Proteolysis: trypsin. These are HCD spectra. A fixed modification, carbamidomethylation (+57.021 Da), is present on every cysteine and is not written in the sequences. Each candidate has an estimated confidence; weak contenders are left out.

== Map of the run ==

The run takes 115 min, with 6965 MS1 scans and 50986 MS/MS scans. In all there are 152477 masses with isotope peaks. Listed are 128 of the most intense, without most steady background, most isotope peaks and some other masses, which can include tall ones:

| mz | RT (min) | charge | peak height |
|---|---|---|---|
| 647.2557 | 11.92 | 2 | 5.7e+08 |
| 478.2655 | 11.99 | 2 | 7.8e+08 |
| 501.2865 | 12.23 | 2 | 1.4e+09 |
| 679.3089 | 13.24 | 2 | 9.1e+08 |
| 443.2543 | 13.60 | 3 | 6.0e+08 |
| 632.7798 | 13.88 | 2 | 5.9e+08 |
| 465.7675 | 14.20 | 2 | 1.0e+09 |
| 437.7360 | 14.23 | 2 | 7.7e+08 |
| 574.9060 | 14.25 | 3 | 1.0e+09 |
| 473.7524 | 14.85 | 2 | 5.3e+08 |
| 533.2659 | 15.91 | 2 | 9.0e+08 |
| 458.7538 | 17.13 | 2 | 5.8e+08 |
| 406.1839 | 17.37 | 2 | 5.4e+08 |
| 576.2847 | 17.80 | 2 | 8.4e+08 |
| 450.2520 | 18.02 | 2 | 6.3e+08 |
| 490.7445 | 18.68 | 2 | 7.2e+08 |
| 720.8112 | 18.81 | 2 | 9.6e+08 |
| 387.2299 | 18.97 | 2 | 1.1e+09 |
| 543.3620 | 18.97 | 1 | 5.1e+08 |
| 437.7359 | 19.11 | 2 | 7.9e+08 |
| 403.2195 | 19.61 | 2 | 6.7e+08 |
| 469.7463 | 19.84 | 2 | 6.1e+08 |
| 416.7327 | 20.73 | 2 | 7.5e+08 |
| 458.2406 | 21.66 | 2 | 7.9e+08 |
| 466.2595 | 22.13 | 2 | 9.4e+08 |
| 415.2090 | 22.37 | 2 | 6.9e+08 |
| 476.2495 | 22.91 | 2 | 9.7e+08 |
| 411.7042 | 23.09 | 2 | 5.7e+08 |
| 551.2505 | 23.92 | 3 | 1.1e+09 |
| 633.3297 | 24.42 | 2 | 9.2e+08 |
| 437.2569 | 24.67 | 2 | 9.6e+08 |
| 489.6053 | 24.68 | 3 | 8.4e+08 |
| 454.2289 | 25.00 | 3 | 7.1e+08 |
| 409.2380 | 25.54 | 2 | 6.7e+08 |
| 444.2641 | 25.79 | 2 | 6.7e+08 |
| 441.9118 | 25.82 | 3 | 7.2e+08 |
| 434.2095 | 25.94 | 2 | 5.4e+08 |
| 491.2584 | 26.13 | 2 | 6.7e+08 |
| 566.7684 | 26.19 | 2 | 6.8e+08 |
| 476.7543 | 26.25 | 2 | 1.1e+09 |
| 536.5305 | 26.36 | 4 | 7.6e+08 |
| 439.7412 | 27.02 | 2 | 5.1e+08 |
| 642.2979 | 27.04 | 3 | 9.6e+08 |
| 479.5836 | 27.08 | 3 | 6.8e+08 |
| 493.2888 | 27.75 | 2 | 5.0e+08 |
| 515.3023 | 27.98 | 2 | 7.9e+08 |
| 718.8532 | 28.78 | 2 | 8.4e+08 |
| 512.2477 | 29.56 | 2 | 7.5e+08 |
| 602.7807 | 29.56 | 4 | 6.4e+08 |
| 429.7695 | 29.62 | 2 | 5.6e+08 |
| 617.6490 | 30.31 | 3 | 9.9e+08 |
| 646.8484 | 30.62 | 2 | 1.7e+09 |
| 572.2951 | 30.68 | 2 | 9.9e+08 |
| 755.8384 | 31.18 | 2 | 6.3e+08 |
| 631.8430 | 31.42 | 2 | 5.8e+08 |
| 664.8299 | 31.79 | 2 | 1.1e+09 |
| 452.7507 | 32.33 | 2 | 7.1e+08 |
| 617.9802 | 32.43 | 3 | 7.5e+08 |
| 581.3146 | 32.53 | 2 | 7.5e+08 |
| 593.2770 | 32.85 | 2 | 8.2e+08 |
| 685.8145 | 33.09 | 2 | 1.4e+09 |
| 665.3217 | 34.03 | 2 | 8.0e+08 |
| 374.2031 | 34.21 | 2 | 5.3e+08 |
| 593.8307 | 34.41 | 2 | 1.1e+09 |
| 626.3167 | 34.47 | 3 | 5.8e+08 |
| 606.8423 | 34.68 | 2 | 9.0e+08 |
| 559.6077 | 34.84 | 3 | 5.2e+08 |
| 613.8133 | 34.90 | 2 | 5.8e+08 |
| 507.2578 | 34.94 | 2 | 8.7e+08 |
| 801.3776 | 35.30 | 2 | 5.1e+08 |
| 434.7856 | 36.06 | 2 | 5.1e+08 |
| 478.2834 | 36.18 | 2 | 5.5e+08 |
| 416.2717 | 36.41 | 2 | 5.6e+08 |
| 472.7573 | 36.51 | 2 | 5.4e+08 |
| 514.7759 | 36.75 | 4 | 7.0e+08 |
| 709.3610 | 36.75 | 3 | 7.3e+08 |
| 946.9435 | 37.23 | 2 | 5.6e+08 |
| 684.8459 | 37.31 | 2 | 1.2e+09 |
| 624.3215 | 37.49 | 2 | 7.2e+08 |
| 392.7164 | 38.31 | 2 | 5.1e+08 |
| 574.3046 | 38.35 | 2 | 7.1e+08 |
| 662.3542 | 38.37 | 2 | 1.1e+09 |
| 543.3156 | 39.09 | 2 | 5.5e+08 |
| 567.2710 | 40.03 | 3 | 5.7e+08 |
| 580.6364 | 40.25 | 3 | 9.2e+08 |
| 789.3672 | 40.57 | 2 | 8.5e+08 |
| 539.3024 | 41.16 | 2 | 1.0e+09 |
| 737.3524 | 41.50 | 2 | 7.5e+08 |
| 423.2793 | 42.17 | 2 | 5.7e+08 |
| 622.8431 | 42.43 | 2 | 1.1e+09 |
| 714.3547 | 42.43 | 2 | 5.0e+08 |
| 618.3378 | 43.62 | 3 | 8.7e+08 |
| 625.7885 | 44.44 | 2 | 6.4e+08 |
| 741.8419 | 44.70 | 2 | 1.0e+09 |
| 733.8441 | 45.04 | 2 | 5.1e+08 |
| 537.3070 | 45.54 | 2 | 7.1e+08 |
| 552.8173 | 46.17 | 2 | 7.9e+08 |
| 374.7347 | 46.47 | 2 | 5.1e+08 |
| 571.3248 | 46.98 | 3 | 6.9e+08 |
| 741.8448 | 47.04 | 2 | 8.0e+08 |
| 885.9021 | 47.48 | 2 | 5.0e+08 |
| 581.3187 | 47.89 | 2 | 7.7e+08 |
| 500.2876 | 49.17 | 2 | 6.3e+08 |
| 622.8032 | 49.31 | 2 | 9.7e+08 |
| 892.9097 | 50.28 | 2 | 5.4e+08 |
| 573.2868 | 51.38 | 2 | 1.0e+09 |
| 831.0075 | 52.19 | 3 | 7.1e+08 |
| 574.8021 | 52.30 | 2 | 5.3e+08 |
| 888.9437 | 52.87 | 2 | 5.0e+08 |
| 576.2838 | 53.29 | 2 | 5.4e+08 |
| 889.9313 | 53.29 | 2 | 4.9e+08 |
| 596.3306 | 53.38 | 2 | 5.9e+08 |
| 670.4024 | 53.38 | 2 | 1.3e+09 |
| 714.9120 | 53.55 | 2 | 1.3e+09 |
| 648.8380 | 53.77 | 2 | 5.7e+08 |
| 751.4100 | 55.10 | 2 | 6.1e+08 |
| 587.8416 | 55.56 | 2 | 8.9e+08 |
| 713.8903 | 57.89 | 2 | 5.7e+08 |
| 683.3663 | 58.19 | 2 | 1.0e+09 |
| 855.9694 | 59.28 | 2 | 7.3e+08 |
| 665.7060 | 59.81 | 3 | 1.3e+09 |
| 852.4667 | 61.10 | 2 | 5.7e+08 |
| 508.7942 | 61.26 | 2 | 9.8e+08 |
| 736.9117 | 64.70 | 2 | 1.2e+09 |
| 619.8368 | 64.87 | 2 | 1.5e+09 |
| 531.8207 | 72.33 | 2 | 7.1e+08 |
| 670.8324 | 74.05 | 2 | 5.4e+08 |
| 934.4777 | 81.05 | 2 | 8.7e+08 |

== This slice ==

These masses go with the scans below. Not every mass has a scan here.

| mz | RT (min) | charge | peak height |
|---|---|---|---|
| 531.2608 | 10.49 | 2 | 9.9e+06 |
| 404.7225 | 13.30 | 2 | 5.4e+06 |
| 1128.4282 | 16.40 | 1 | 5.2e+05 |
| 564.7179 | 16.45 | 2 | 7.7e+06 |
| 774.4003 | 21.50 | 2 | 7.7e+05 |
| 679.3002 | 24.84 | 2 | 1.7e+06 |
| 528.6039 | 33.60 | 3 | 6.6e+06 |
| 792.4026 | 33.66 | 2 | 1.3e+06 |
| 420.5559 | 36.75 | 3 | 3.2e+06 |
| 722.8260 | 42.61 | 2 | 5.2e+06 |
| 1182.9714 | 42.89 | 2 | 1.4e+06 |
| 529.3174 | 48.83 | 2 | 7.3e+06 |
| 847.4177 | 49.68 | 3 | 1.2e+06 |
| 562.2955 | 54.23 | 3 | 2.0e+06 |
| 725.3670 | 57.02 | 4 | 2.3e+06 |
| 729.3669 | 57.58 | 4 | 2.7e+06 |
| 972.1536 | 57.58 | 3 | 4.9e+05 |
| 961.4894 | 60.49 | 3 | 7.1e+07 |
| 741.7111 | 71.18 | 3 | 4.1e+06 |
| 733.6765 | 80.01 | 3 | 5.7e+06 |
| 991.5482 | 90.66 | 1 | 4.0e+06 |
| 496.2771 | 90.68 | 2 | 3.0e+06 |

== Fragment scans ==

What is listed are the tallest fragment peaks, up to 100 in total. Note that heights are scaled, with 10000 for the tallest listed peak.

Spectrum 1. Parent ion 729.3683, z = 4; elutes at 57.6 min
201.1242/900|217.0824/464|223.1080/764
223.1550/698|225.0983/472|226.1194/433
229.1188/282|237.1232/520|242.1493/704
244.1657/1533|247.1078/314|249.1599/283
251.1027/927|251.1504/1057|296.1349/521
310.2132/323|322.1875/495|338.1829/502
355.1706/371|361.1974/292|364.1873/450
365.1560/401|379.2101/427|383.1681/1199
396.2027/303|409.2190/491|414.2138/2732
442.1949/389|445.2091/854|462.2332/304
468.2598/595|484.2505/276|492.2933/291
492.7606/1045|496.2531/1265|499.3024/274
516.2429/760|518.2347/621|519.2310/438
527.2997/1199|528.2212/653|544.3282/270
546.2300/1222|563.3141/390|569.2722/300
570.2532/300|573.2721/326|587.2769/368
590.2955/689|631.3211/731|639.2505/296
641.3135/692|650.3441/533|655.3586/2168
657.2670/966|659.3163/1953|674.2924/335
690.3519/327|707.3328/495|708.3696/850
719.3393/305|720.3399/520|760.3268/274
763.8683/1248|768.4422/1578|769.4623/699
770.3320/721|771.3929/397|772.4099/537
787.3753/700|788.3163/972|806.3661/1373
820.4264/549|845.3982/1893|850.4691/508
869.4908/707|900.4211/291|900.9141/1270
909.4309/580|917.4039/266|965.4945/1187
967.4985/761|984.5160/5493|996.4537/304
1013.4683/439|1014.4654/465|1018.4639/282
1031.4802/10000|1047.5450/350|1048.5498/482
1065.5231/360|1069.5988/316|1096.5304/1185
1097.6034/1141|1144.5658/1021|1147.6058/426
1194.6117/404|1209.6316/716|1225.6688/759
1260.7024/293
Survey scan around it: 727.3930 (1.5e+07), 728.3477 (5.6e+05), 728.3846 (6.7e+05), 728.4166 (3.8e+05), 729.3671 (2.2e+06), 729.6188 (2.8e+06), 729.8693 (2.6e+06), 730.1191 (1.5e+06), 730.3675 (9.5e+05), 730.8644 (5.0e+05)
Peak assignments:
| m/z | ion |
|---|---|
| 244.1657 | y_2 +PK |
| 462.2332 | y_3 +W[+31.9898] |
| 590.2955 | y_4 +Q |
| 719.3393 | y_5 +E |
| 806.3661 | y_6 +S |
| 1031.4802 | y_8 +PQ |
| 516.2429 | y_8++ |
| 1144.5658 | y_9 +I |
| 641.3135 | y_10++ +H |
| 720.3399 | y_12++ +AS |
| 763.8683 | y_13++ +S |
| 845.3982 | y_14++ +Y |
| 909.4309 | y_15++ +Q |
| 414.2138 | b_3 +YIH |
| 527.2997 | b_4 +L |
| 655.3586 | b_5 +Q |
| 768.4422 | b_6 +L |
| 869.4908 | b_7 +T |
| 984.5160 | b_8 +D |
| 492.7606 | b_8++ |
| 1097.6034 | b_9 +I |
| 1225.6688 | b_10 +Q |
| 445.2091 | y_3-NH3 |
| 223.1080 | y_3-NH3++ |
| 573.2721 | y_4-NH3 |
| 917.4039 | y_7-NH3 |
| 1013.4683 | y_8-H2O |
| 1014.4654 | y_8-NH3 |
| 900.4211 | y_15-H2O++ |
| 900.9141 | y_15-NH3++ |
| 396.2027 | b_3-H2O |
| 967.4985 | b_8-NH3 |
| 484.2505 | b_8-NH3++ |
| 249.1599 | a_2 |
| 499.3024 | a_4 |
| 1069.5988 | a_9 |
| 201.1242 | internal DI-CO |
| 217.0824 | internal TD |
| 223.1550 | internal IH-CO |
| 225.0983 | internal SH |
| 226.1194 | internal PQ |
| 229.1188 | internal DI |
| 242.1493 | internal LQ |
| 251.1027 | internal YS |
| 251.1504 | internal IH |
| 296.1349 | internal ASH |
| 338.1829 | internal SHI |
| 379.2101 | internal HLQ |
| 383.1681 | internal SASH |
| 409.2190 | internal ASHI |
| 442.1949 | internal PQSE |
| 492.2933 | internal IHLQ |
| 570.2532 | internal PQSEQ |
Top candidate: YIHLQLTDIQYSASHIPQSEQW[+31.9898]PK
Certainty: fairly confident
Alternative assignments: none

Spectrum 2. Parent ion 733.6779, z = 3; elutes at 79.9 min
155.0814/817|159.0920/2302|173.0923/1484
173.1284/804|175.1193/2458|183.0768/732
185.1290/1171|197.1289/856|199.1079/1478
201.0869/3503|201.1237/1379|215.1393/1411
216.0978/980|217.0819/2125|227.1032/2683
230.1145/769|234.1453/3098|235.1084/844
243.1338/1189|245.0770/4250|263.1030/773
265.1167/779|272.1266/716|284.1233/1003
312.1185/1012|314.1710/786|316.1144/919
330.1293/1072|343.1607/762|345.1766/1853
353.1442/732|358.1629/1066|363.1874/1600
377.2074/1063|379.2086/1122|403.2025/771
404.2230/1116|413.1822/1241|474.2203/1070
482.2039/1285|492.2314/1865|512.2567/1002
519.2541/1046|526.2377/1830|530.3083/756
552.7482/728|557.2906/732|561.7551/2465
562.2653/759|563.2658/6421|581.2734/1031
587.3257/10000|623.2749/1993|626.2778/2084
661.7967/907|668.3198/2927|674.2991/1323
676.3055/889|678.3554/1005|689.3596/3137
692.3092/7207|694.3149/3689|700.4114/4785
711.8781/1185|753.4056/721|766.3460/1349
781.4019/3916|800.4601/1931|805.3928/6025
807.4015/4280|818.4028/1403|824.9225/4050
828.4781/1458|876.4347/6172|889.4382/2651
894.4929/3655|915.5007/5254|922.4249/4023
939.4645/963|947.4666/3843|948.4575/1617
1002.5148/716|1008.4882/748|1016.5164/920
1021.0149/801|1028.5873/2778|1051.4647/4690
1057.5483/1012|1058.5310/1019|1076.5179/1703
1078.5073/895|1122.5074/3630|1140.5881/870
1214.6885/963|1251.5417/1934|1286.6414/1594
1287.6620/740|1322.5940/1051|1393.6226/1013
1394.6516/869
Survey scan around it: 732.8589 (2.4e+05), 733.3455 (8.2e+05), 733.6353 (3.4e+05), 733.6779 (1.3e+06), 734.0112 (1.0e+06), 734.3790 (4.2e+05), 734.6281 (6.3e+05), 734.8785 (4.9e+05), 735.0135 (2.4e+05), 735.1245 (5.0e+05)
Peak assignments: -
Top candidate: unknown

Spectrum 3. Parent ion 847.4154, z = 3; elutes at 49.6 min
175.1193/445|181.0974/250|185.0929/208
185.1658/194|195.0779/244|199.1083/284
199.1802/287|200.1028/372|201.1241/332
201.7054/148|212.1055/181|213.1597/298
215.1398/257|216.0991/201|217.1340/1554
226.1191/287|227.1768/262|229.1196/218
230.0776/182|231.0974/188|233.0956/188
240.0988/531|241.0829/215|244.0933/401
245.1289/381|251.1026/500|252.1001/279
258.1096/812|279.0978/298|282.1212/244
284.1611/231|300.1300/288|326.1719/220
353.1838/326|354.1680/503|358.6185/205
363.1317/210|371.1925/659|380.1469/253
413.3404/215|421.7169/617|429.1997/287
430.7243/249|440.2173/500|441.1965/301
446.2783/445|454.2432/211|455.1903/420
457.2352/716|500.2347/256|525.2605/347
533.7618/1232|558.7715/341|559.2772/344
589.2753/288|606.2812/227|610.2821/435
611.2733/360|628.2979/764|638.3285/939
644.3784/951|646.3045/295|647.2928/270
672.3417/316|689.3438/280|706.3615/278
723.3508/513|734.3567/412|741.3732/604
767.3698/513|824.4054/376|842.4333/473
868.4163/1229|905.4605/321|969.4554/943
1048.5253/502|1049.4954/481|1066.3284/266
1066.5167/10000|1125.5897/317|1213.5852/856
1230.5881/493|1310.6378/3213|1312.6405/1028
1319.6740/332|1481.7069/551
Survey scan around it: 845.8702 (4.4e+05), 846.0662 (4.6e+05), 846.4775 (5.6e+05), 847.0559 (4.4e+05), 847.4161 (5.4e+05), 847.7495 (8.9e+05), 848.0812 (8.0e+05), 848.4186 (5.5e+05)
Peak assignments:
| m/z | ion |
|---|---|
| 175.1193 | y_1 +R |
| 638.3285 | y_5 |
| 767.3698 | y_6 +E |
| 868.4163 | y_7 +T |
| 969.4554 | y_8 +T |
| 1066.5167 | y_9 +P |
| 533.7618 | y_9++ |
| 1213.5852 | y_10 +F |
| 1310.6378 | y_11 +P |
| 1481.7069 | y_13 +GN |
| 258.1096 | b_2 +QE |
| 371.1925 | b_3 +L |
| 559.2772 | b_5 +ST |
| 646.3045 | b_6 +S |
| 1230.5881 | b_12 |
| 1049.4954 | y_9-NH3 |
| 240.0988 | b_2-H2O |
| 241.0829 | b_2-NH3 |
| 353.1838 | b_3-H2O |
| 354.1680 | b_3-NH3 |
| 440.2173 | b_4-H2O |
| 441.1965 | b_4-NH3 |
| 628.2979 | b_6-H2O |
| 741.3732 | b_7-H2O |
| 842.4333 | b_8-H2O |
| 181.0974 | internal PT-H2O |
| 199.1083 | internal PT |
| 200.1028 | internal AQ |
| 201.1241 | internal LS |
| 215.1398 | internal IT |
| 217.1340 | internal PF-CO |
| 231.0974 | internal TE |
| 245.1289 | internal PF |
| 300.1300 | internal QGN |
| 429.1997 | internal PTTE |
| 500.2347 | internal PTTEA |
Top candidate: QELSTSITAQGNPFPTTEAQTYR
Certainty: confident
Alternative assignments: none

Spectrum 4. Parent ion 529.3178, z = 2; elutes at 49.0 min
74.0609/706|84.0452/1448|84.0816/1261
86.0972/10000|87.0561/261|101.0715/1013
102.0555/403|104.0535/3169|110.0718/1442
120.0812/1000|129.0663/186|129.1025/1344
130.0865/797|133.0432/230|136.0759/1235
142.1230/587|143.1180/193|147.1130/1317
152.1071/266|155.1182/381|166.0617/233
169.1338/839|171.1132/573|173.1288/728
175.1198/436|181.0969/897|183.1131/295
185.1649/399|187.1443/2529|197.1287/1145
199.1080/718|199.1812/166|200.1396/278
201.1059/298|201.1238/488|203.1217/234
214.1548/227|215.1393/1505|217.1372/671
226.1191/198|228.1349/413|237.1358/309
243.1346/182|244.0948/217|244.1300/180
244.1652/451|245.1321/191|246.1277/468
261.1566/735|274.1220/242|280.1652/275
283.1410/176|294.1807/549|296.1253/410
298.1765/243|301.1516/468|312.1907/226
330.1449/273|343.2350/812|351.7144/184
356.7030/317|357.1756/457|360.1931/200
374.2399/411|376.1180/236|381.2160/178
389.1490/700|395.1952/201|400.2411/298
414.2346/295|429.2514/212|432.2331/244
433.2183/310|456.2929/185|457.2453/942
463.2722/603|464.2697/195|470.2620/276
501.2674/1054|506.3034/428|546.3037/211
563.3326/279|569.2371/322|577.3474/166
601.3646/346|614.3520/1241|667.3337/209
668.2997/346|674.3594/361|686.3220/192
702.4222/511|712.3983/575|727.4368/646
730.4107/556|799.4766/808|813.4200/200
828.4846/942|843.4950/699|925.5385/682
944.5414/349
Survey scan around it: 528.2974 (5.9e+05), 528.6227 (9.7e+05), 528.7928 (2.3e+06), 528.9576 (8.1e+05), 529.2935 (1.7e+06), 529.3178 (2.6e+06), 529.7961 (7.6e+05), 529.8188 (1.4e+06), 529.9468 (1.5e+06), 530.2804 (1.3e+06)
Peak assignments:
| m/z | ion |
|---|---|
| 147.1130 | y_1 +K |
| 261.1566 | y_2 +N |
| 374.2399 | y_3 +I |
| 244.1652 | y_4++ +I |
| 601.3646 | y_5 +N |
| 730.4107 | y_6 +E |
| 843.4950 | y_7 +L |
| 944.5414 | y_8 +T |
| 215.1393 | b_2 +LT |
| 129.1025 | y_1-H2O |
| 130.0865 | y_1-NH3 |
| 244.1300 | y_2-NH3 |
| 712.3983 | y_6-H2O |
| 356.7030 | y_6-H2O++ |
| 197.1287 | b_2-H2O |
| 187.1443 | a_2 |
| 357.1756 | internal LEN |
| 470.2620 | internal LENI |
| 74.0609 | T immonium |
| 84.0452 | E-H2O immonium |
| 84.0816 | K-NH3 immonium |
| 86.0972 | L/I immonium |
| 87.0561 | N immonium |
| 102.0555 | E immonium |
Top candidate: LTLENIINK
Certainty: confident
Alternative assignments: none

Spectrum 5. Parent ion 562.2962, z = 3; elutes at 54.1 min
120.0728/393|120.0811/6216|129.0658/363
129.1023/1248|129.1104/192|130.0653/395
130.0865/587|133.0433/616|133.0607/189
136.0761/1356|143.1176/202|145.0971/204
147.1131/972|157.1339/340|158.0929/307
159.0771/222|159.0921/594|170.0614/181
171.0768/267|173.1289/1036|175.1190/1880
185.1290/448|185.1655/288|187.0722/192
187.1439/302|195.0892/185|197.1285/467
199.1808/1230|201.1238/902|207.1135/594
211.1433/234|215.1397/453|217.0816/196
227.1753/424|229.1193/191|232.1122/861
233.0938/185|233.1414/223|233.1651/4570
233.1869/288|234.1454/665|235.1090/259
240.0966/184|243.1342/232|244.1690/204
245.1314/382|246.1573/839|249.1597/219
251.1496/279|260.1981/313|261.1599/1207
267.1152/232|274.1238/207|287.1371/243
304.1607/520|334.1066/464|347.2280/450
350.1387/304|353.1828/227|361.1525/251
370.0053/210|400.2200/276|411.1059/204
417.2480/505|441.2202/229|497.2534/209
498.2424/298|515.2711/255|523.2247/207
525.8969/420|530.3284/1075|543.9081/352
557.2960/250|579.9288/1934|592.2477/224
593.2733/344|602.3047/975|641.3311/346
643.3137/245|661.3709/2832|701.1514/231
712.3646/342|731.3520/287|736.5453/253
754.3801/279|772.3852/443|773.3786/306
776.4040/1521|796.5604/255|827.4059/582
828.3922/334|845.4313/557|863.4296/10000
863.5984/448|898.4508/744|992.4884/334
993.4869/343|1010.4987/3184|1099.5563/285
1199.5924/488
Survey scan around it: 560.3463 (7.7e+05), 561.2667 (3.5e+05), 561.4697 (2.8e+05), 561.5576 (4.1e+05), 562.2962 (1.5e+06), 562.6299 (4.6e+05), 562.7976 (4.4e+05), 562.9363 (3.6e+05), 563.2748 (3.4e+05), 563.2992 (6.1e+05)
Peak assignments:
| m/z | ion |
|---|---|
| 175.1190 | y_1 +R |
| 246.1573 | y_2 +A |
| 498.2424 | y_4 +HD |
| 712.3646 | y_6 +TL |
| 827.4059 | y_7 +D |
| 898.4508 | y_8 +A |
| 1199.5924 | y_11 +TSL |
| 227.1753 | b_2 +IL |
| 158.0929 | y_1-NH3 |
| 497.2534 | y_9-H2O++ |
| 641.3311 | y_12-NH3++ |
| 199.1808 | a_2 |
| 133.0433 | C(cam) immonium |
Top candidate: ILCVTSLADTLHDAR
Certainty: fairly confident
Alternative assignments: none

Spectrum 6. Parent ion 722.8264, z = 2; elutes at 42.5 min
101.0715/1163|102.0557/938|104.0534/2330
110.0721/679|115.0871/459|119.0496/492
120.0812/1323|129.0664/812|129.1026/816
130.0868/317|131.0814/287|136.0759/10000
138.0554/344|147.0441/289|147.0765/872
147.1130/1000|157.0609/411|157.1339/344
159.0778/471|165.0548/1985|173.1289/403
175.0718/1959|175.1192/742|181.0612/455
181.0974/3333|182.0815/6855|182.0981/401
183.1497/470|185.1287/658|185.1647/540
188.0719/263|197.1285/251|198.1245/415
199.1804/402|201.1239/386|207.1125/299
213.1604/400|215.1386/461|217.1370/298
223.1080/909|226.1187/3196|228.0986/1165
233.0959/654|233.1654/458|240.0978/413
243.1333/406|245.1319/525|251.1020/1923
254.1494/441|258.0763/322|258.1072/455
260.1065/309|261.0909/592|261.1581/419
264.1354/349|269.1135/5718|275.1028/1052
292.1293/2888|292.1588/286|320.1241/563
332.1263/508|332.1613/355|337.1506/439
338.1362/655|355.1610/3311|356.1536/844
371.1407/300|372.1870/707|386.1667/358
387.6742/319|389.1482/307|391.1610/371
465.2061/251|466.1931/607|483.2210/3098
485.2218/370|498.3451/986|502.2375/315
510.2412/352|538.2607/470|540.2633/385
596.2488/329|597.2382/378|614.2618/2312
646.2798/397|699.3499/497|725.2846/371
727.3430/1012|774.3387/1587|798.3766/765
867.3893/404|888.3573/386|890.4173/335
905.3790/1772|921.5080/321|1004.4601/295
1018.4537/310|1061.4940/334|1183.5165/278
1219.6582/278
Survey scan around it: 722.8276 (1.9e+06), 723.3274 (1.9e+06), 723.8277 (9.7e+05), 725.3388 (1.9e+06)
Peak assignments:
| m/z | ion |
|---|---|
| 182.0815 | y_1 +Y |
| 269.1135 | y_2 +S |
| 540.2633 | y_5 +IAS |
| 292.1293 | b_2 +YQ |
| 646.2798 | b_5 +PQE |
| 774.3387 | b_6 +Q |
| 905.3790 | b_7 +M |
| 1018.4537 | b_8 +I |
| 251.1020 | y_2-H2O |
| 338.1362 | y_3-H2O |
| 275.1028 | b_2-NH3 |
| 888.3573 | b_7-NH3 |
| 264.1354 | a_2 |
| 337.1506 | internal PQE-H2O |
| 355.1610 | internal PQE |
| 386.1667 | internal QEQ |
| 389.1482 | internal EQM |
| 483.2210 | internal QPQE |
| 614.2618 | internal PQEQM |
| 727.3430 | internal PQEQMI |
| 101.0715 | Q immonium |
| 102.0557 | E immonium |
| 104.0534 | M immonium |
| 136.0759 | Y immonium |
Top candidate: YQPQEQMIASSY
Certainty: confident
Alternative assignments: none

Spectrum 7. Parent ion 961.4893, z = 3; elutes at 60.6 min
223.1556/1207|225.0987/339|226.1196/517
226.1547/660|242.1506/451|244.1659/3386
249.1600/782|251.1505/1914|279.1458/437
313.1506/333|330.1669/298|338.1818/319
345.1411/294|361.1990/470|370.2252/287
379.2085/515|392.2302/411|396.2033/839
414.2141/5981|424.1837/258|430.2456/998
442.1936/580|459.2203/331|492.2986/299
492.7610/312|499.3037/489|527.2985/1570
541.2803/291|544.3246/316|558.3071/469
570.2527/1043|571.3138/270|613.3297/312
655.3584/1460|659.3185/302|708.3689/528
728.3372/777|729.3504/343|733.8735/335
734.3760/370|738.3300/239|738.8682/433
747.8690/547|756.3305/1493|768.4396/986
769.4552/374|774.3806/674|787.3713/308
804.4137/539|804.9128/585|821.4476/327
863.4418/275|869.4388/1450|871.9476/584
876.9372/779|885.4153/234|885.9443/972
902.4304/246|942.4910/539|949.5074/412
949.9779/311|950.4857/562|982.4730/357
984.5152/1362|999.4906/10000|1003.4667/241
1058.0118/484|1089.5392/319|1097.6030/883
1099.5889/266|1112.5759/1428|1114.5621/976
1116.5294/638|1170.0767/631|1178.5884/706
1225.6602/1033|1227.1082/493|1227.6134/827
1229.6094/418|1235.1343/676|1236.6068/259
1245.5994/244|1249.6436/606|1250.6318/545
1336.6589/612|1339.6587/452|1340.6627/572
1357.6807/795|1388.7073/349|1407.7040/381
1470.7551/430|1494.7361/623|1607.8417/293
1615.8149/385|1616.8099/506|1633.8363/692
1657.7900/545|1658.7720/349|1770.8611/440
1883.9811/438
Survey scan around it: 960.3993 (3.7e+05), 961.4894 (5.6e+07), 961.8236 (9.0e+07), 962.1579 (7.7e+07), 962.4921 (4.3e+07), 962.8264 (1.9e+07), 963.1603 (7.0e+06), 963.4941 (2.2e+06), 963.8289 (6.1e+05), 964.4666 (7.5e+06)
Against scan 1, this peptide measures about 32.00 Da lighter. The peaks in common include scan 1's b_4, b_5, b_6, b_8, b_8++, b_9, b_10 and y_2. Shifted by that mass: that scan's y_3 to 430.2456, y_4 to 558.3071, y_6 to 774.3806, y_8 to 999.4906, y_9 to 1112.5759.
Peak assignments:
| m/z | ion |
|---|---|
| 244.1659 | y_2 +PK |
| 430.2456 | y_3 +W |
| 558.3071 | y_4 +Q |
| 774.3806 | y_6 +SE |
| 902.4304 | y_7 +Q |
| 999.4906 | y_8 +P |
| 1112.5759 | y_9 +I |
| 1249.6436 | y_10 +H |
| 1336.6589 | y_11 +S |
| 1407.7040 | y_12 +A |
| 1494.7361 | y_13 +S |
| 747.8690 | y_13++ |
| 1657.7900 | y_14 +Y |
| 949.9779 | y_16++ +IQ |
| 1058.0118 | y_18++ +TD |
| 1114.5621 | y_19++ +L |
| 1178.5884 | y_20++ +Q |
| 1235.1343 | y_21++ +L |
| 869.4388 | y_22+++ +H |
| 414.2141 | b_3 +YIH |
| 527.2985 | b_4 +L |
| 655.3584 | b_5 +Q |
| 768.4396 | b_6 +L |
| 984.5152 | b_8 +TD |
| 492.7610 | b_8++ |
| 1097.6030 | b_9 +I |
| 1225.6602 | b_10 +Q |
| 613.3297 | b_10++ |
| 1388.7073 | b_11 +Y |
| 1633.8363 | b_14 +SAS |
| 1770.8611 | b_15 +H |
| 885.9443 | b_15++ |
| 1883.9811 | b_16 +I |
| 942.4910 | b_16++ |
| 1227.1082 | b_21++ |
| 226.1547 | y_2-H2O |
| 541.2803 | y_4-NH3 |
| 885.4153 | y_7-NH3 |
| 982.4730 | y_8-NH3 |
| 738.8682 | y_13-H2O++ |
| 1170.0767 | y_20-NH3++ |
| 396.2033 | b_3-H2O |
| 1615.8149 | b_14-H2O |
| 1616.8099 | b_14-NH3 |
| 876.9372 | b_15-H2O++ |
| 1089.5392 | b_19-H2O++ |
| 249.1600 | a_2 |
| 499.3037 | a_4 |
| 223.1556 | internal IH-CO |
| 225.0987 | internal SH |
| 226.1196 | internal PQ |
| 242.1506 | internal LQ |
| 251.1505 | internal IH |
| 313.1506 | internal PQS |
| 330.1669 | internal LTD |
| 338.1818 | internal SHI |
| 345.1411 | internal QSE |
| 379.2085 | internal HLQ |
| 442.1936 | internal PQSE |
| 570.2527 | internal PQSEQ |
| 756.3305 | internal PQSEQW |
| 950.4857 | y_16++ M+1 |
| 1227.6134 | b_21++ M+1 |
Top candidate: YIHLQLTDIQYSASHIPQSEQWPK
Certainty: confident
Alternative assignments: none

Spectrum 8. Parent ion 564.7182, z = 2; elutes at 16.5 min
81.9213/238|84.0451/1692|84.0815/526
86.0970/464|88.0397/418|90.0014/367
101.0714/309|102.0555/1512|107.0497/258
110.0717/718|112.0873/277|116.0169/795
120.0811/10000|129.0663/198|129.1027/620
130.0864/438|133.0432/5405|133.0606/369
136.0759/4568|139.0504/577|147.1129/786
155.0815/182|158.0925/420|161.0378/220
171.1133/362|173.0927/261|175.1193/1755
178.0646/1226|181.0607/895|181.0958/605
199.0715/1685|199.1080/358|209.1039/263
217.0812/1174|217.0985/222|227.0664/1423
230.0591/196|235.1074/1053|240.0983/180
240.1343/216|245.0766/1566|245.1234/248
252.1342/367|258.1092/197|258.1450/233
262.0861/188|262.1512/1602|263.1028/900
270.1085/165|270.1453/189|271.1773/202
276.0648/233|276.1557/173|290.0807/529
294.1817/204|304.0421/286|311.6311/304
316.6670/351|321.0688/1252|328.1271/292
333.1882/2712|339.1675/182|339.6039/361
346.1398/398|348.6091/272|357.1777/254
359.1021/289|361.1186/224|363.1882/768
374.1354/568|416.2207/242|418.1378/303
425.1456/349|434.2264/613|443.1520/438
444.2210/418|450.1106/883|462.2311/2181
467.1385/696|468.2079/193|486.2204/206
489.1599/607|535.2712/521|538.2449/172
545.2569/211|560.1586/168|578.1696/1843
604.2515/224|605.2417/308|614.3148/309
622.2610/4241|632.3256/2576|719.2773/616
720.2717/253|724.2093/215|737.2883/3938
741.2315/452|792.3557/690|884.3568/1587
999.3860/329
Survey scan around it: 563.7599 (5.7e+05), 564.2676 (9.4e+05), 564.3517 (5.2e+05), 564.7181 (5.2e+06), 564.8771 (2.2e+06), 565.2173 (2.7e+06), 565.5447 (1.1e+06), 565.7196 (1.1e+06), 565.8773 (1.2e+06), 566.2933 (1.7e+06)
Peak assignments:
| m/z | ion |
|---|---|
| 175.1193 | y_1 +R |
| 262.1512 | y_2 +S |
| 333.1882 | y_3 +A |
| 462.2311 | y_4 +E |
| 622.2610 | y_5 +C |
| 311.6311 | y_5++ |
| 737.2883 | y_6 +D |
| 884.3568 | y_7 +F |
| 999.3860 | y_8 +D |
| 245.0766 | b_2 +ED |
| 158.0925 | y_1-NH3 |
| 245.1234 | y_2-NH3 |
| 444.2210 | y_4-H2O |
| 604.2515 | y_5-H2O |
| 719.2773 | y_6-H2O |
| 227.0664 | b_2-H2O |
| 374.1354 | b_3-H2O |
| 489.1599 | b_4-H2O |
| 102.0555 | a_1 |
| 217.0812 | a_2 |
| 235.1074 | internal DF-CO |
| 262.0861 | internal CE-CO |
| 263.1028 | internal DF |
| 276.0648 | internal DC |
| 290.0807 | internal CE |
| 361.1186 | internal CEA |
| 84.0451 | E-H2O immonium |
| 88.0397 | D immonium |
| 112.0873 | R-NH3 immonium |
| 120.0811 | F immonium |
| 133.0432 | C(cam) immonium |
Top candidate: EDFDCEASR
Certainty: confident
Alternative assignments: none

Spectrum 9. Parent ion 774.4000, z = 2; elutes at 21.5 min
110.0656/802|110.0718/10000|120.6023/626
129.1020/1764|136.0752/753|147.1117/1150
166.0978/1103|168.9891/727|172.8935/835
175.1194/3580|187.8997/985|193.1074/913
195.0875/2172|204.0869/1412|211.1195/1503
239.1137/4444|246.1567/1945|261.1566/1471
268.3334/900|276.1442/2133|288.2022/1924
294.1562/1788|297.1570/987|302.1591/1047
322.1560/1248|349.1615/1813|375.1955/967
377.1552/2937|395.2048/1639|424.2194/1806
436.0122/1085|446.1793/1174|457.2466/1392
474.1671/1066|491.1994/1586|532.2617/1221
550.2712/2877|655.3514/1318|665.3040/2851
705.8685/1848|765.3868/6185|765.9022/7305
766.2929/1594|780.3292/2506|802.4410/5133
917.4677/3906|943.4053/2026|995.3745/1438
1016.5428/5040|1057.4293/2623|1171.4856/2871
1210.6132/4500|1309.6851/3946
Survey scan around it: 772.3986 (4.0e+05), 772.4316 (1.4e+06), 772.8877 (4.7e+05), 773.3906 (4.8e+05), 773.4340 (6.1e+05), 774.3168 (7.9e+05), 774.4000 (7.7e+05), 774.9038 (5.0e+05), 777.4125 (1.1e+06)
Peak assignments:
| m/z | ion |
|---|---|
| 175.1194 | y_1 +R |
| 246.1567 | y_2 +A |
| 375.1955 | y_3 +E |
| 802.4410 | y_8 |
| 917.4677 | y_9 +D |
| 1016.5428 | y_10 +V |
| 1210.6132 | y_12 +GH |
| 1309.6851 | y_13 +V |
| 655.3514 | y_13++ |
| 705.8685 | y_14++ +T |
| 239.1137 | b_2 +HT |
| 395.2048 | b_4 +VG |
| 532.2617 | b_5 +H |
| 211.1195 | a_2 |
| 765.3868 | precursor-H2O++ |
| 195.0875 | internal GH |
| 294.1562 | internal VGH |
| 110.0718 | H immonium |
Top candidate: HTVGHVDSVAGLEAR
Certainty: confident
Alternative assignments: none

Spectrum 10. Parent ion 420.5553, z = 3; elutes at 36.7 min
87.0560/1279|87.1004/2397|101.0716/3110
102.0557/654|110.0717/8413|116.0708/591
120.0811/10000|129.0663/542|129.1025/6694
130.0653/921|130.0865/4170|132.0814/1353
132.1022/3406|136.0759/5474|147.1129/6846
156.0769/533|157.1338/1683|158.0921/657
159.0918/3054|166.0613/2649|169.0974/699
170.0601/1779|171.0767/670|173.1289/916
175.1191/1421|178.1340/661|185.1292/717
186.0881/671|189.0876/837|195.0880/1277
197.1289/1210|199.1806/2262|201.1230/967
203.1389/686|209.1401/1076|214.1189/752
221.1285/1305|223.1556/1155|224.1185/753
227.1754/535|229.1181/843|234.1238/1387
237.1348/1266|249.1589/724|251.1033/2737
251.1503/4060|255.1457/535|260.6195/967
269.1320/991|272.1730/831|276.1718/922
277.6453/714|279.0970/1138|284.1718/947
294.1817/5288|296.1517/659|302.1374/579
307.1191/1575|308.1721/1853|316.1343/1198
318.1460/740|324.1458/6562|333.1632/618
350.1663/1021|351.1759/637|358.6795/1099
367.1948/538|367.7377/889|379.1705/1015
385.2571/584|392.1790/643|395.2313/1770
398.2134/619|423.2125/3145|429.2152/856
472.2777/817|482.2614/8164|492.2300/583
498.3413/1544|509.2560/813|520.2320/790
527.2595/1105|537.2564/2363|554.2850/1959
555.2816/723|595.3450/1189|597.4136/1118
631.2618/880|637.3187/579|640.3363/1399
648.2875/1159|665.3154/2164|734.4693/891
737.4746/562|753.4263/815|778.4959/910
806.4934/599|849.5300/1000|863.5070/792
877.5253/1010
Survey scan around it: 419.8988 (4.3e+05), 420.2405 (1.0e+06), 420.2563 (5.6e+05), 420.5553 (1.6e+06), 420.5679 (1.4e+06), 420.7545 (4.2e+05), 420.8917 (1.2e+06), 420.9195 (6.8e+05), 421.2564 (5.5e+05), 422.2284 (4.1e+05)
Peak assignments:
| m/z | ion |
|---|---|
| 147.1129 | y_1 +K |
| 294.1817 | y_2 +F |
| 395.2313 | y_3 +T |
| 482.2614 | y_4 +S |
| 595.3450 | y_5 +L |
| 324.1458 | b_2 +WH |
| 423.2125 | b_3 +V |
| 537.2564 | b_4 +N |
| 269.1320 | b_4++ |
| 665.3154 | b_5 +Q |
| 333.1632 | b_5++ |
| 129.1025 | y_1-H2O |
| 130.0865 | y_1-NH3 |
| 276.1718 | y_2-H2O |
| 520.2320 | b_4-NH3 |
| 260.6195 | b_4-NH3++ |
| 648.2875 | b_5-NH3 |
| 296.1517 | a_2 |
| 637.3187 | a_5 |
| 171.0767 | internal ST-H2O |
| 173.1289 | internal LS-CO |
| 189.0876 | internal ST |
| 201.1230 | internal LS |
| 209.1401 | internal HV-CO |
| 214.1189 | internal VN |
| 237.1348 | internal HV |
| 351.1759 | internal HVN |
| 87.0560 | N immonium |
| 101.0716 | Q immonium |
| 110.0717 | H immonium |
| 120.0811 | F immonium |
| 159.0918 | W immonium |
Top candidate: WHVNQLSTFK
Certainty: confident
Alternative assignments: none

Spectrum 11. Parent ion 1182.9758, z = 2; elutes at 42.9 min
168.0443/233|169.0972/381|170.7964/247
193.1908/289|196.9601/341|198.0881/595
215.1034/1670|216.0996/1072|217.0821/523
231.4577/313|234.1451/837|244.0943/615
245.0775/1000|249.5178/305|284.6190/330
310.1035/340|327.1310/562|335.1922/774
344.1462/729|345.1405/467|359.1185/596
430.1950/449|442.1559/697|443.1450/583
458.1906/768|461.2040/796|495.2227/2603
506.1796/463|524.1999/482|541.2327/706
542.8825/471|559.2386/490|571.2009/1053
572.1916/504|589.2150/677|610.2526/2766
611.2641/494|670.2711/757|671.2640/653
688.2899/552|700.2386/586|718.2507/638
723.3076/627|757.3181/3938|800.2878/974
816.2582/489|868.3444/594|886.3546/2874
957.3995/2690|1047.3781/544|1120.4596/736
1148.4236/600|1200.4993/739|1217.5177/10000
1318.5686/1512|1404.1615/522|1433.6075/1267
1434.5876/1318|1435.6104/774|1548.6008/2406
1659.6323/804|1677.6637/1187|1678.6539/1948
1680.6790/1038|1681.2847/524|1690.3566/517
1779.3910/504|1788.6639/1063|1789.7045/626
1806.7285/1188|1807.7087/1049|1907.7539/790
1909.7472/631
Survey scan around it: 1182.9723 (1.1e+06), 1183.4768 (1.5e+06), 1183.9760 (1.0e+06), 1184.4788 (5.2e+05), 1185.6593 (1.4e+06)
Peak assignments:
| m/z | ion |
|---|---|
| 234.1451 | y_2 +SK |
| 335.1922 | y_3 +T |
| 495.2227 | y_4 +C |
| 610.2526 | y_5 +D |
| 757.3181 | y_6 +F |
| 886.3546 | y_7 +E |
| 957.3995 | y_8 +A |
| 1120.4596 | y_9 +Y |
| 1217.5177 | y_10 +P |
| 1318.5686 | y_11 +T |
| 1433.6075 | y_12 +D |
| 1548.6008 | y_13 +D |
| 1677.6637 | y_14 +E |
| 1806.7285 | y_15 +E |
| 1907.7539 | y_16 +T |
| 215.1034 | b_2 +VD |
| 344.1462 | b_3 +E |
| 458.1906 | b_4 +N |
| 559.2386 | b_5 +T |
| 688.2899 | b_6 +E |
| 1047.3781 | b_9 +EDD |
| 1148.4236 | b_10 +T |
| 868.3444 | y_7-H2O |
| 1200.4993 | y_10-NH3 |
| 1659.6323 | y_14-H2O |
| 541.2327 | b_5-H2O |
| 670.2711 | b_6-H2O |
| 800.2878 | b_7-NH3 |
| 430.1950 | a_4 |
| 198.0881 | internal NT-H2O |
| 216.0996 | internal NT |
| 217.0821 | internal DT |
| 244.0943 | internal EN |
| 245.0775 | internal DE |
| 327.1310 | internal ENT-H2O |
| 345.1405 | internal ENT |
| 359.1185 | internal DEN |
| 461.2040 | internal PYAE |
| 1678.6539 | y_14 M+1 |
Top candidate: VDENTEEDDTPYAEFDCTSK
Certainty: confident
Alternative assignments: none

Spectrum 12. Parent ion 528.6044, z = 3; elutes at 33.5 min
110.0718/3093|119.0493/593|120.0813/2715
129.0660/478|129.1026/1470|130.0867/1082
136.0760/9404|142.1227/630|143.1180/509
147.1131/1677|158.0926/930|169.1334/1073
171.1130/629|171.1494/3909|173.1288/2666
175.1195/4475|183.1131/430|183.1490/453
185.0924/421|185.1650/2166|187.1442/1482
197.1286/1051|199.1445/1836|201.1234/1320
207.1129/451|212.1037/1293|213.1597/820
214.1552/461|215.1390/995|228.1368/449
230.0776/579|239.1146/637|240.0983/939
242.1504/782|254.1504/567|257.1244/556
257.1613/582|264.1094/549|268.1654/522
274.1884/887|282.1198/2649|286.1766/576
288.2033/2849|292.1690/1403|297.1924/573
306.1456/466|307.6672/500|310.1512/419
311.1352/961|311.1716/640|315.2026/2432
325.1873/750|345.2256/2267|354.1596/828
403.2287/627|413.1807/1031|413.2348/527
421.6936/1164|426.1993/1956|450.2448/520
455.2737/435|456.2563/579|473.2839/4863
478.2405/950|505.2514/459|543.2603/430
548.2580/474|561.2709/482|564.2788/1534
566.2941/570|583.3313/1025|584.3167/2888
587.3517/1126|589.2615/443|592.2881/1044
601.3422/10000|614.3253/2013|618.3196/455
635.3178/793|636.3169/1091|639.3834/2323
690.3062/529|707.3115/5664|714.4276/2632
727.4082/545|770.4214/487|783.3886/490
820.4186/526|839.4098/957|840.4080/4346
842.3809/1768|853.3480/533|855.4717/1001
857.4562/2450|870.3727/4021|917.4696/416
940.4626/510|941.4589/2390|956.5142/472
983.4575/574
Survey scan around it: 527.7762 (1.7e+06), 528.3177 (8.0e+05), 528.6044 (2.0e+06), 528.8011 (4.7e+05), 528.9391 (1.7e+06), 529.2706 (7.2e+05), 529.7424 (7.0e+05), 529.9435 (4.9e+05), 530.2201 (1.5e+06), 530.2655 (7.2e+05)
Peak assignments:
| m/z | ion |
|---|---|
| 175.1195 | y_1 +R |
| 274.1884 | y_2 +V |
| 345.2256 | y_3 +A |
| 473.2839 | y_4 +Q |
| 601.3422 | y_5 +Q |
| 714.4276 | y_6 +I |
| 282.1198 | b_3 +SGH |
| 478.2405 | b_5 +PV |
| 592.2881 | b_6 +N |
| 707.3115 | b_7 +D |
| 354.1596 | b_7++ |
| 870.3727 | b_8 +Y |
| 983.4575 | b_9 +I |
| 158.0926 | y_1-NH3 |
| 257.1613 | y_2-NH3 |
| 455.2737 | y_4-H2O |
| 456.2563 | y_4-NH3 |
| 584.3167 | y_5-NH3 |
| 264.1094 | b_3-H2O |
| 853.3480 | b_8-NH3 |
| 450.2448 | a_5 |
| 842.3809 | a_8 |
| 143.1180 | internal AV-CO |
| 169.1334 | internal PV-CO |
| 171.1130 | internal AV |
| 197.1286 | internal PV |
| 214.1552 | internal IQ-CO |
| 230.0776 | internal ND |
| 242.1504 | internal IQ |
| 257.1244 | internal QQ |
| 311.1716 | internal PVN |
| 426.1993 | internal PVND |
| 589.2615 | internal PVNDY |
| 110.0718 | H immonium |
| 136.0760 | Y immonium |
Top candidate: SGHPVNDYIQQAVR
Certainty: confident
Alternative assignments: none

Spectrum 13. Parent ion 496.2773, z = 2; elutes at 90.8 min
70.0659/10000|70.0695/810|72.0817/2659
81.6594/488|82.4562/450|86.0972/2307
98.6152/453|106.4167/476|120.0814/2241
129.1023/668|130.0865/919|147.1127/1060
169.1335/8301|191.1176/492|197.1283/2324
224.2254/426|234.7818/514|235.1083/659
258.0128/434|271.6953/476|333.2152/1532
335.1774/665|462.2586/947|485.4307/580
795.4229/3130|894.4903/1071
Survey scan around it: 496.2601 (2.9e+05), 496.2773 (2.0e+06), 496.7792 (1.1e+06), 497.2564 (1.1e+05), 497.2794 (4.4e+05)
Peak assignments:
| m/z | ion |
|---|---|
| 147.1127 | y_1 +K |
| 333.2152 | y_3 +SV |
| 462.2586 | y_4 +E |
| 795.4229 | y_7 +SFV |
| 894.4903 | y_8 +V |
| 197.1283 | b_2 +PV |
| 129.1023 | y_1-H2O |
| 130.0865 | y_1-NH3 |
| 169.1335 | a_2 |
| 235.1083 | internal SF |
| 70.0659 | P immonium |
| 72.0817 | V immonium |
| 120.0814 | F immonium |
Top candidate: PVSFVESVK
Certainty: confident
Alternative assignments: none

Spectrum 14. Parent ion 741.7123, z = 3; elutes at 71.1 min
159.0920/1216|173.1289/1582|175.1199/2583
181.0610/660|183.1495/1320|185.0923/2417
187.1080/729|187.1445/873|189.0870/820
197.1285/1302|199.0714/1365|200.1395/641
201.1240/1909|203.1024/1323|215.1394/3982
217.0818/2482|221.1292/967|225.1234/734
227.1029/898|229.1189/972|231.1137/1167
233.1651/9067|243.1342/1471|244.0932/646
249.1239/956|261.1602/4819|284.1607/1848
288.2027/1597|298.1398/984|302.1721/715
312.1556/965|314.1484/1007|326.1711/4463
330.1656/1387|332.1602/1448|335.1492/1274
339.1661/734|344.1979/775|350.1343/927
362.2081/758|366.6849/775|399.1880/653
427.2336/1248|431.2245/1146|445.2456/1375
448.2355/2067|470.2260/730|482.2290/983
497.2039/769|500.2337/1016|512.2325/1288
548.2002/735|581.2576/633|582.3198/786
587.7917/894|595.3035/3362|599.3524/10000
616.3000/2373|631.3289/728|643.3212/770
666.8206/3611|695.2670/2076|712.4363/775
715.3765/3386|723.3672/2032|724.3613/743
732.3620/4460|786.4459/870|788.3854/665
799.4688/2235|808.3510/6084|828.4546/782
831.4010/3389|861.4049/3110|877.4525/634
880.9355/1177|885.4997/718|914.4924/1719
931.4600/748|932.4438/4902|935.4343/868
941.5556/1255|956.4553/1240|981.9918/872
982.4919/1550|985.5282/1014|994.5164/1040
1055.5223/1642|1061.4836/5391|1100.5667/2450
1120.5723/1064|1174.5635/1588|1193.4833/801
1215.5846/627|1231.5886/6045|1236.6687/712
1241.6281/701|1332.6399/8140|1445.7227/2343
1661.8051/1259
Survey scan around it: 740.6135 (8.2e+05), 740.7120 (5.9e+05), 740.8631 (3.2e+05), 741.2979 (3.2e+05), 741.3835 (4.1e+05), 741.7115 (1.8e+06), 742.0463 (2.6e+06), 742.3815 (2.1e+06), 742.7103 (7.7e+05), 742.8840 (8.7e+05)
Peak assignments:
| m/z | ion |
|---|---|
| 175.1199 | y_1 +R |
| 335.1492 | y_2 +C |
| 448.2355 | y_3 +L |
| 595.3035 | y_4 +F |
| 732.3620 | y_5 +H |
| 366.6849 | y_5++ |
| 861.4049 | y_6 +E |
| 932.4438 | y_7 +A |
| 1061.4836 | y_8 +E |
| 1174.5635 | y_9 +L |
| 587.7917 | y_9++ |
| 1231.5886 | y_10 +G |
| 616.3000 | y_10++ |
| 1332.6399 | y_11 +T |
| 666.8206 | y_11++ |
| 1445.7227 | y_12 +I |
| 723.3672 | y_12++ |
| 1661.8051 | y_14 +SE |
| 831.4010 | y_14++ |
| 880.9355 | y_15++ +V |
| 931.4600 | y_16++ +T |
| 981.9918 | y_17++ +T |
| 1055.5223 | y_18++ +F |
| 261.1602 | b_2 +IF |
| 362.2081 | b_3 +T |
| 344.1979 | b_3-H2O |
| 445.2456 | b_4-H2O |
| 233.1651 | a_2 |
| 173.1289 | internal TV-CO |
| 185.0923 | internal TT-H2O |
| 187.1080 | internal VS |
| 187.1445 | internal IT-CO |
| 189.0870 | internal SE-CO |
| 197.1285 | internal IT-H2O |
| 199.0714 | internal SE-H2O |
| 201.1240 | internal TV |
| 203.1024 | internal TT |
| 215.1394 | internal IT |
| 217.0818 | internal SE |
| 221.1292 | internal FT-CO |
| 225.1234 | internal EI-H2O |
| 231.1137 | internal FT-H2O |
| 243.1342 | internal EI |
| 249.1239 | internal FT |
| 284.1607 | internal TTV-H2O |
| 302.1721 | internal TTV |
| 312.1556 | internal SEI-H2O |
| 330.1656 | internal SEI |
| 982.4919 | y_17++ M+1 |
Top candidate: IFTTVSEITGLEAEHFLCR
Certainty: confident
Alternative assignments: none

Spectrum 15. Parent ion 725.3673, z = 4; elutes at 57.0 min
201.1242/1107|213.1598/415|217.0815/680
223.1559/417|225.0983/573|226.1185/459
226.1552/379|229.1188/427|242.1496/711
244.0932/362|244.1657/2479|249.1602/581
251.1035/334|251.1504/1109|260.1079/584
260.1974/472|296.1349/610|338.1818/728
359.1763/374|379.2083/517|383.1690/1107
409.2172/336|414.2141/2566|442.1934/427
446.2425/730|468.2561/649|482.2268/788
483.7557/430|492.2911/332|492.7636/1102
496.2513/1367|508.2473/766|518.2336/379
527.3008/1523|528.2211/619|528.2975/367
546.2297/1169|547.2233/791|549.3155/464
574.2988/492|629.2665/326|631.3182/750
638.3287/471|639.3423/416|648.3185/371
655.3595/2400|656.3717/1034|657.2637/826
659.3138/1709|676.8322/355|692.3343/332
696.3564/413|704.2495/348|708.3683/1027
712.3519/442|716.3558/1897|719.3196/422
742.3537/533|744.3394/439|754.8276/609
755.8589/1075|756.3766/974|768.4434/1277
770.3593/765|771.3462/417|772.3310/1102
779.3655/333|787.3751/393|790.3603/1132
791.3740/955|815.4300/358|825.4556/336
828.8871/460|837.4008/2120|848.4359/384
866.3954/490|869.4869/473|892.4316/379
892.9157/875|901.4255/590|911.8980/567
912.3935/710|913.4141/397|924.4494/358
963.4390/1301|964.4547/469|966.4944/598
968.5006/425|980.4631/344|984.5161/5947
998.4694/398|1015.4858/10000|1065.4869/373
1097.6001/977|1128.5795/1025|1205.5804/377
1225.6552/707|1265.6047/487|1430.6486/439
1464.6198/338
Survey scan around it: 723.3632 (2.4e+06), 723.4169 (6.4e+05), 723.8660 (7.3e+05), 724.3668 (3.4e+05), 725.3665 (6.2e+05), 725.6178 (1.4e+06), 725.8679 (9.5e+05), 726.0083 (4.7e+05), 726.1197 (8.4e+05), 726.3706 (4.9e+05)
Relative to scan 7, the neutral mass is about 15.99 Da heavier. Shared peaks include scan 7's b_4, b_5, b_6, b_8, b_8++, b_9, b_10 and y_2. Moved by the same mass: that scan's y_3 to 446.2425, y_4 to 574.2988, y_6 to 790.3603, y_8 to 1015.4858, y_9 to 1128.5795.
Peak assignments:
| m/z | ion |
|---|---|
| 244.1657 | y_2 +PK |
| 446.2425 | y_3 +W[+15.9949] |
| 574.2988 | y_4 +Q |
| 790.3603 | y_6 +SE |
| 1015.4858 | y_8 +PQ |
| 508.2473 | y_8++ |
| 1128.5795 | y_9 +I |
| 1265.6047 | y_10 +H |
| 676.8322 | y_11++ +S |
| 712.3519 | y_12++ +A |
| 755.8589 | y_13++ +S |
| 837.4008 | y_14++ +Y |
| 901.4255 | y_15++ +Q |
| 791.3740 | y_20+++ |
| 414.2141 | b_3 +YIH |
| 527.3008 | b_4 +L |
| 655.3595 | b_5 +Q |
| 768.4434 | b_6 +L |
| 869.4869 | b_7 +T |
| 984.5161 | b_8 +D |
| 492.7636 | b_8++ |
| 1097.6001 | b_9 +I |
| 1225.6552 | b_10 +Q |
| 226.1552 | y_2-H2O |
| 998.4694 | y_8-NH3 |
| 828.8871 | y_14-NH3++ |
| 892.4316 | y_15-H2O++ |
| 892.9157 | y_15-NH3++ |
| 638.3287 | b_5-NH3 |
| 966.4944 | b_8-H2O |
| 483.7557 | b_8-H2O++ |
| 249.1602 | a_2 |
| 201.1242 | internal DI-CO |
| 217.0815 | internal TD |
| 223.1559 | internal IH-CO |
| 225.0983 | internal SH |
| 226.1185 | internal PQ |
| 229.1188 | internal DI |
| 242.1496 | internal LQ |
| 251.1035 | internal YS |
| 251.1504 | internal IH |
| 296.1349 | internal ASH |
| 338.1818 | internal SHI |
| 379.2083 | internal HLQ |
| 383.1690 | internal SASH |
| 409.2172 | internal ASHI |
| 442.1934 | internal PQSE |
| 492.2911 | internal IHLQ |
| 772.3310 | internal PQSEQW[+15.9949] |
Top candidate: YIHLQLTDIQYSASHIPQSEQW[+15.9949]PK
Certainty: fairly confident
Alternative assignments: none

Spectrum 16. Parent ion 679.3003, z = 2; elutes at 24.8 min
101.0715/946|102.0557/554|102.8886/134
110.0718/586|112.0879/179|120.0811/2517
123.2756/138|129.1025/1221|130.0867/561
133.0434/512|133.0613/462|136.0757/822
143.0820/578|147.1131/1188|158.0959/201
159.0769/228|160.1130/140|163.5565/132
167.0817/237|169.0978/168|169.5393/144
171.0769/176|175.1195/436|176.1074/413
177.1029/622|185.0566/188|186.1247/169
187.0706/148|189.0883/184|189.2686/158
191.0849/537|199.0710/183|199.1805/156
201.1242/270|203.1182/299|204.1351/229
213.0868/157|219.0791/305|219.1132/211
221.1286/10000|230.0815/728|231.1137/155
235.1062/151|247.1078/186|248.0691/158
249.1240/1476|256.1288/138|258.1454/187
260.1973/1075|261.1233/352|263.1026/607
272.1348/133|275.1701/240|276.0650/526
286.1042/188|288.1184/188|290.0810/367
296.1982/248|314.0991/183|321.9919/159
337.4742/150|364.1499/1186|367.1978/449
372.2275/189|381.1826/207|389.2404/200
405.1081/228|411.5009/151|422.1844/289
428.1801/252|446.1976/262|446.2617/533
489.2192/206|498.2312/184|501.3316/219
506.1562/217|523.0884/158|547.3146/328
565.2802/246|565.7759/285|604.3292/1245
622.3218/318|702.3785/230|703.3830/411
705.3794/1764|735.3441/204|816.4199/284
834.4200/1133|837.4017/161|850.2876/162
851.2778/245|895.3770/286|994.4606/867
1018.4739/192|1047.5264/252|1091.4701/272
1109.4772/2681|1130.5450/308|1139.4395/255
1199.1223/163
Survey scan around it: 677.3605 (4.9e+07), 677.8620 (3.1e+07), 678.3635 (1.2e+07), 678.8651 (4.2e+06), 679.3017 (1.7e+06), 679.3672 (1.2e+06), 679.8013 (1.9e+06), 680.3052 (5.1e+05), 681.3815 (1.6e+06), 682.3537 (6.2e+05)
Peak assignments:
| m/z | ion |
|---|---|
| 147.1131 | y_1 +K |
| 260.1973 | y_2 +I |
| 389.2404 | y_3 +E |
| 446.2617 | y_4 +G |
| 547.3146 | y_5 +T |
| 604.3292 | y_6 +G |
| 705.3794 | y_7 +T |
| 834.4200 | y_8 +E |
| 994.4606 | y_9 +C |
| 1109.4772 | y_10 +D |
| 249.1240 | b_2 +TF |
| 364.1499 | b_3 +D |
| 129.1025 | y_1-H2O |
| 130.0867 | y_1-NH3 |
| 816.4199 | y_8-H2O |
| 489.2192 | y_9-NH3++ |
| 1091.4701 | y_10-H2O |
| 231.1137 | b_2-H2O |
| 221.1286 | a_2 |
| 159.0769 | internal TG |
| 187.0706 | internal GE |
| 235.1062 | internal FD-CO |
| 248.0691 | internal DC-CO |
| 263.1026 | internal FD |
| 276.0650 | internal DC |
| 288.1184 | internal ETG |
| 290.0810 | internal CE |
| 405.1081 | internal DCE |
| 506.1562 | internal DCET |
| 102.0557 | E immonium |
| 120.0811 | F immonium |
| 133.0434 | C(cam) immonium |
Top candidate: TFDCETGTGEIK
Certainty: confident
Alternative assignments: none

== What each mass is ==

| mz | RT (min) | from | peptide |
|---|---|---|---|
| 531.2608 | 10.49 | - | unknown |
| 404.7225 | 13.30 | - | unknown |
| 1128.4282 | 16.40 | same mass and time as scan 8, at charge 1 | EDFDCEASR |
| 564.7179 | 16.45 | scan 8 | EDFDCEASR |
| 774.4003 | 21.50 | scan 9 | HTVGHVDSVAGLEAR |
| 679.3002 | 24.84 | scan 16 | TFDCETGTGEIK |
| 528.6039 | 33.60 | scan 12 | SGHPVNDYIQQAVR |
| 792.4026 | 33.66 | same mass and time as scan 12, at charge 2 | SGHPVNDYIQQAVR |
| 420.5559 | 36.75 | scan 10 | WHVNQLSTFK |
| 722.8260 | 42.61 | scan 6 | YQPQEQMIASSY |
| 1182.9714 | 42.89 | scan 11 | VDENTEEDDTPYAEFDCTSK |
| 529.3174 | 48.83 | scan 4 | LTLENIINK |
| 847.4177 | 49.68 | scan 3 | QELSTSITAQGNPFPTTEAQTYR |
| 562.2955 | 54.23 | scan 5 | ILCVTSLADTLHDAR |
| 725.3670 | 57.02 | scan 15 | YIHLQLTDIQYSASHIPQSEQW[+15.9949]PK |
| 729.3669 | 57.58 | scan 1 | YIHLQLTDIQYSASHIPQSEQW[+31.9898]PK |
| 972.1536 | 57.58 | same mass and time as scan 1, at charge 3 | YIHLQLTDIQYSASHIPQSEQW[+31.9898]PK |
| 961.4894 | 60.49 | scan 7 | YIHLQLTDIQYSASHIPQSEQWPK |
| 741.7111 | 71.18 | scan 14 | IFTTVSEITGLEAEHFLCR |
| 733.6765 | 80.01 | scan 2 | unknown |
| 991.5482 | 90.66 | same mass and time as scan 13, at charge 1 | PVSFVESVK |
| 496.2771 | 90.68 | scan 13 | PVSFVESVK |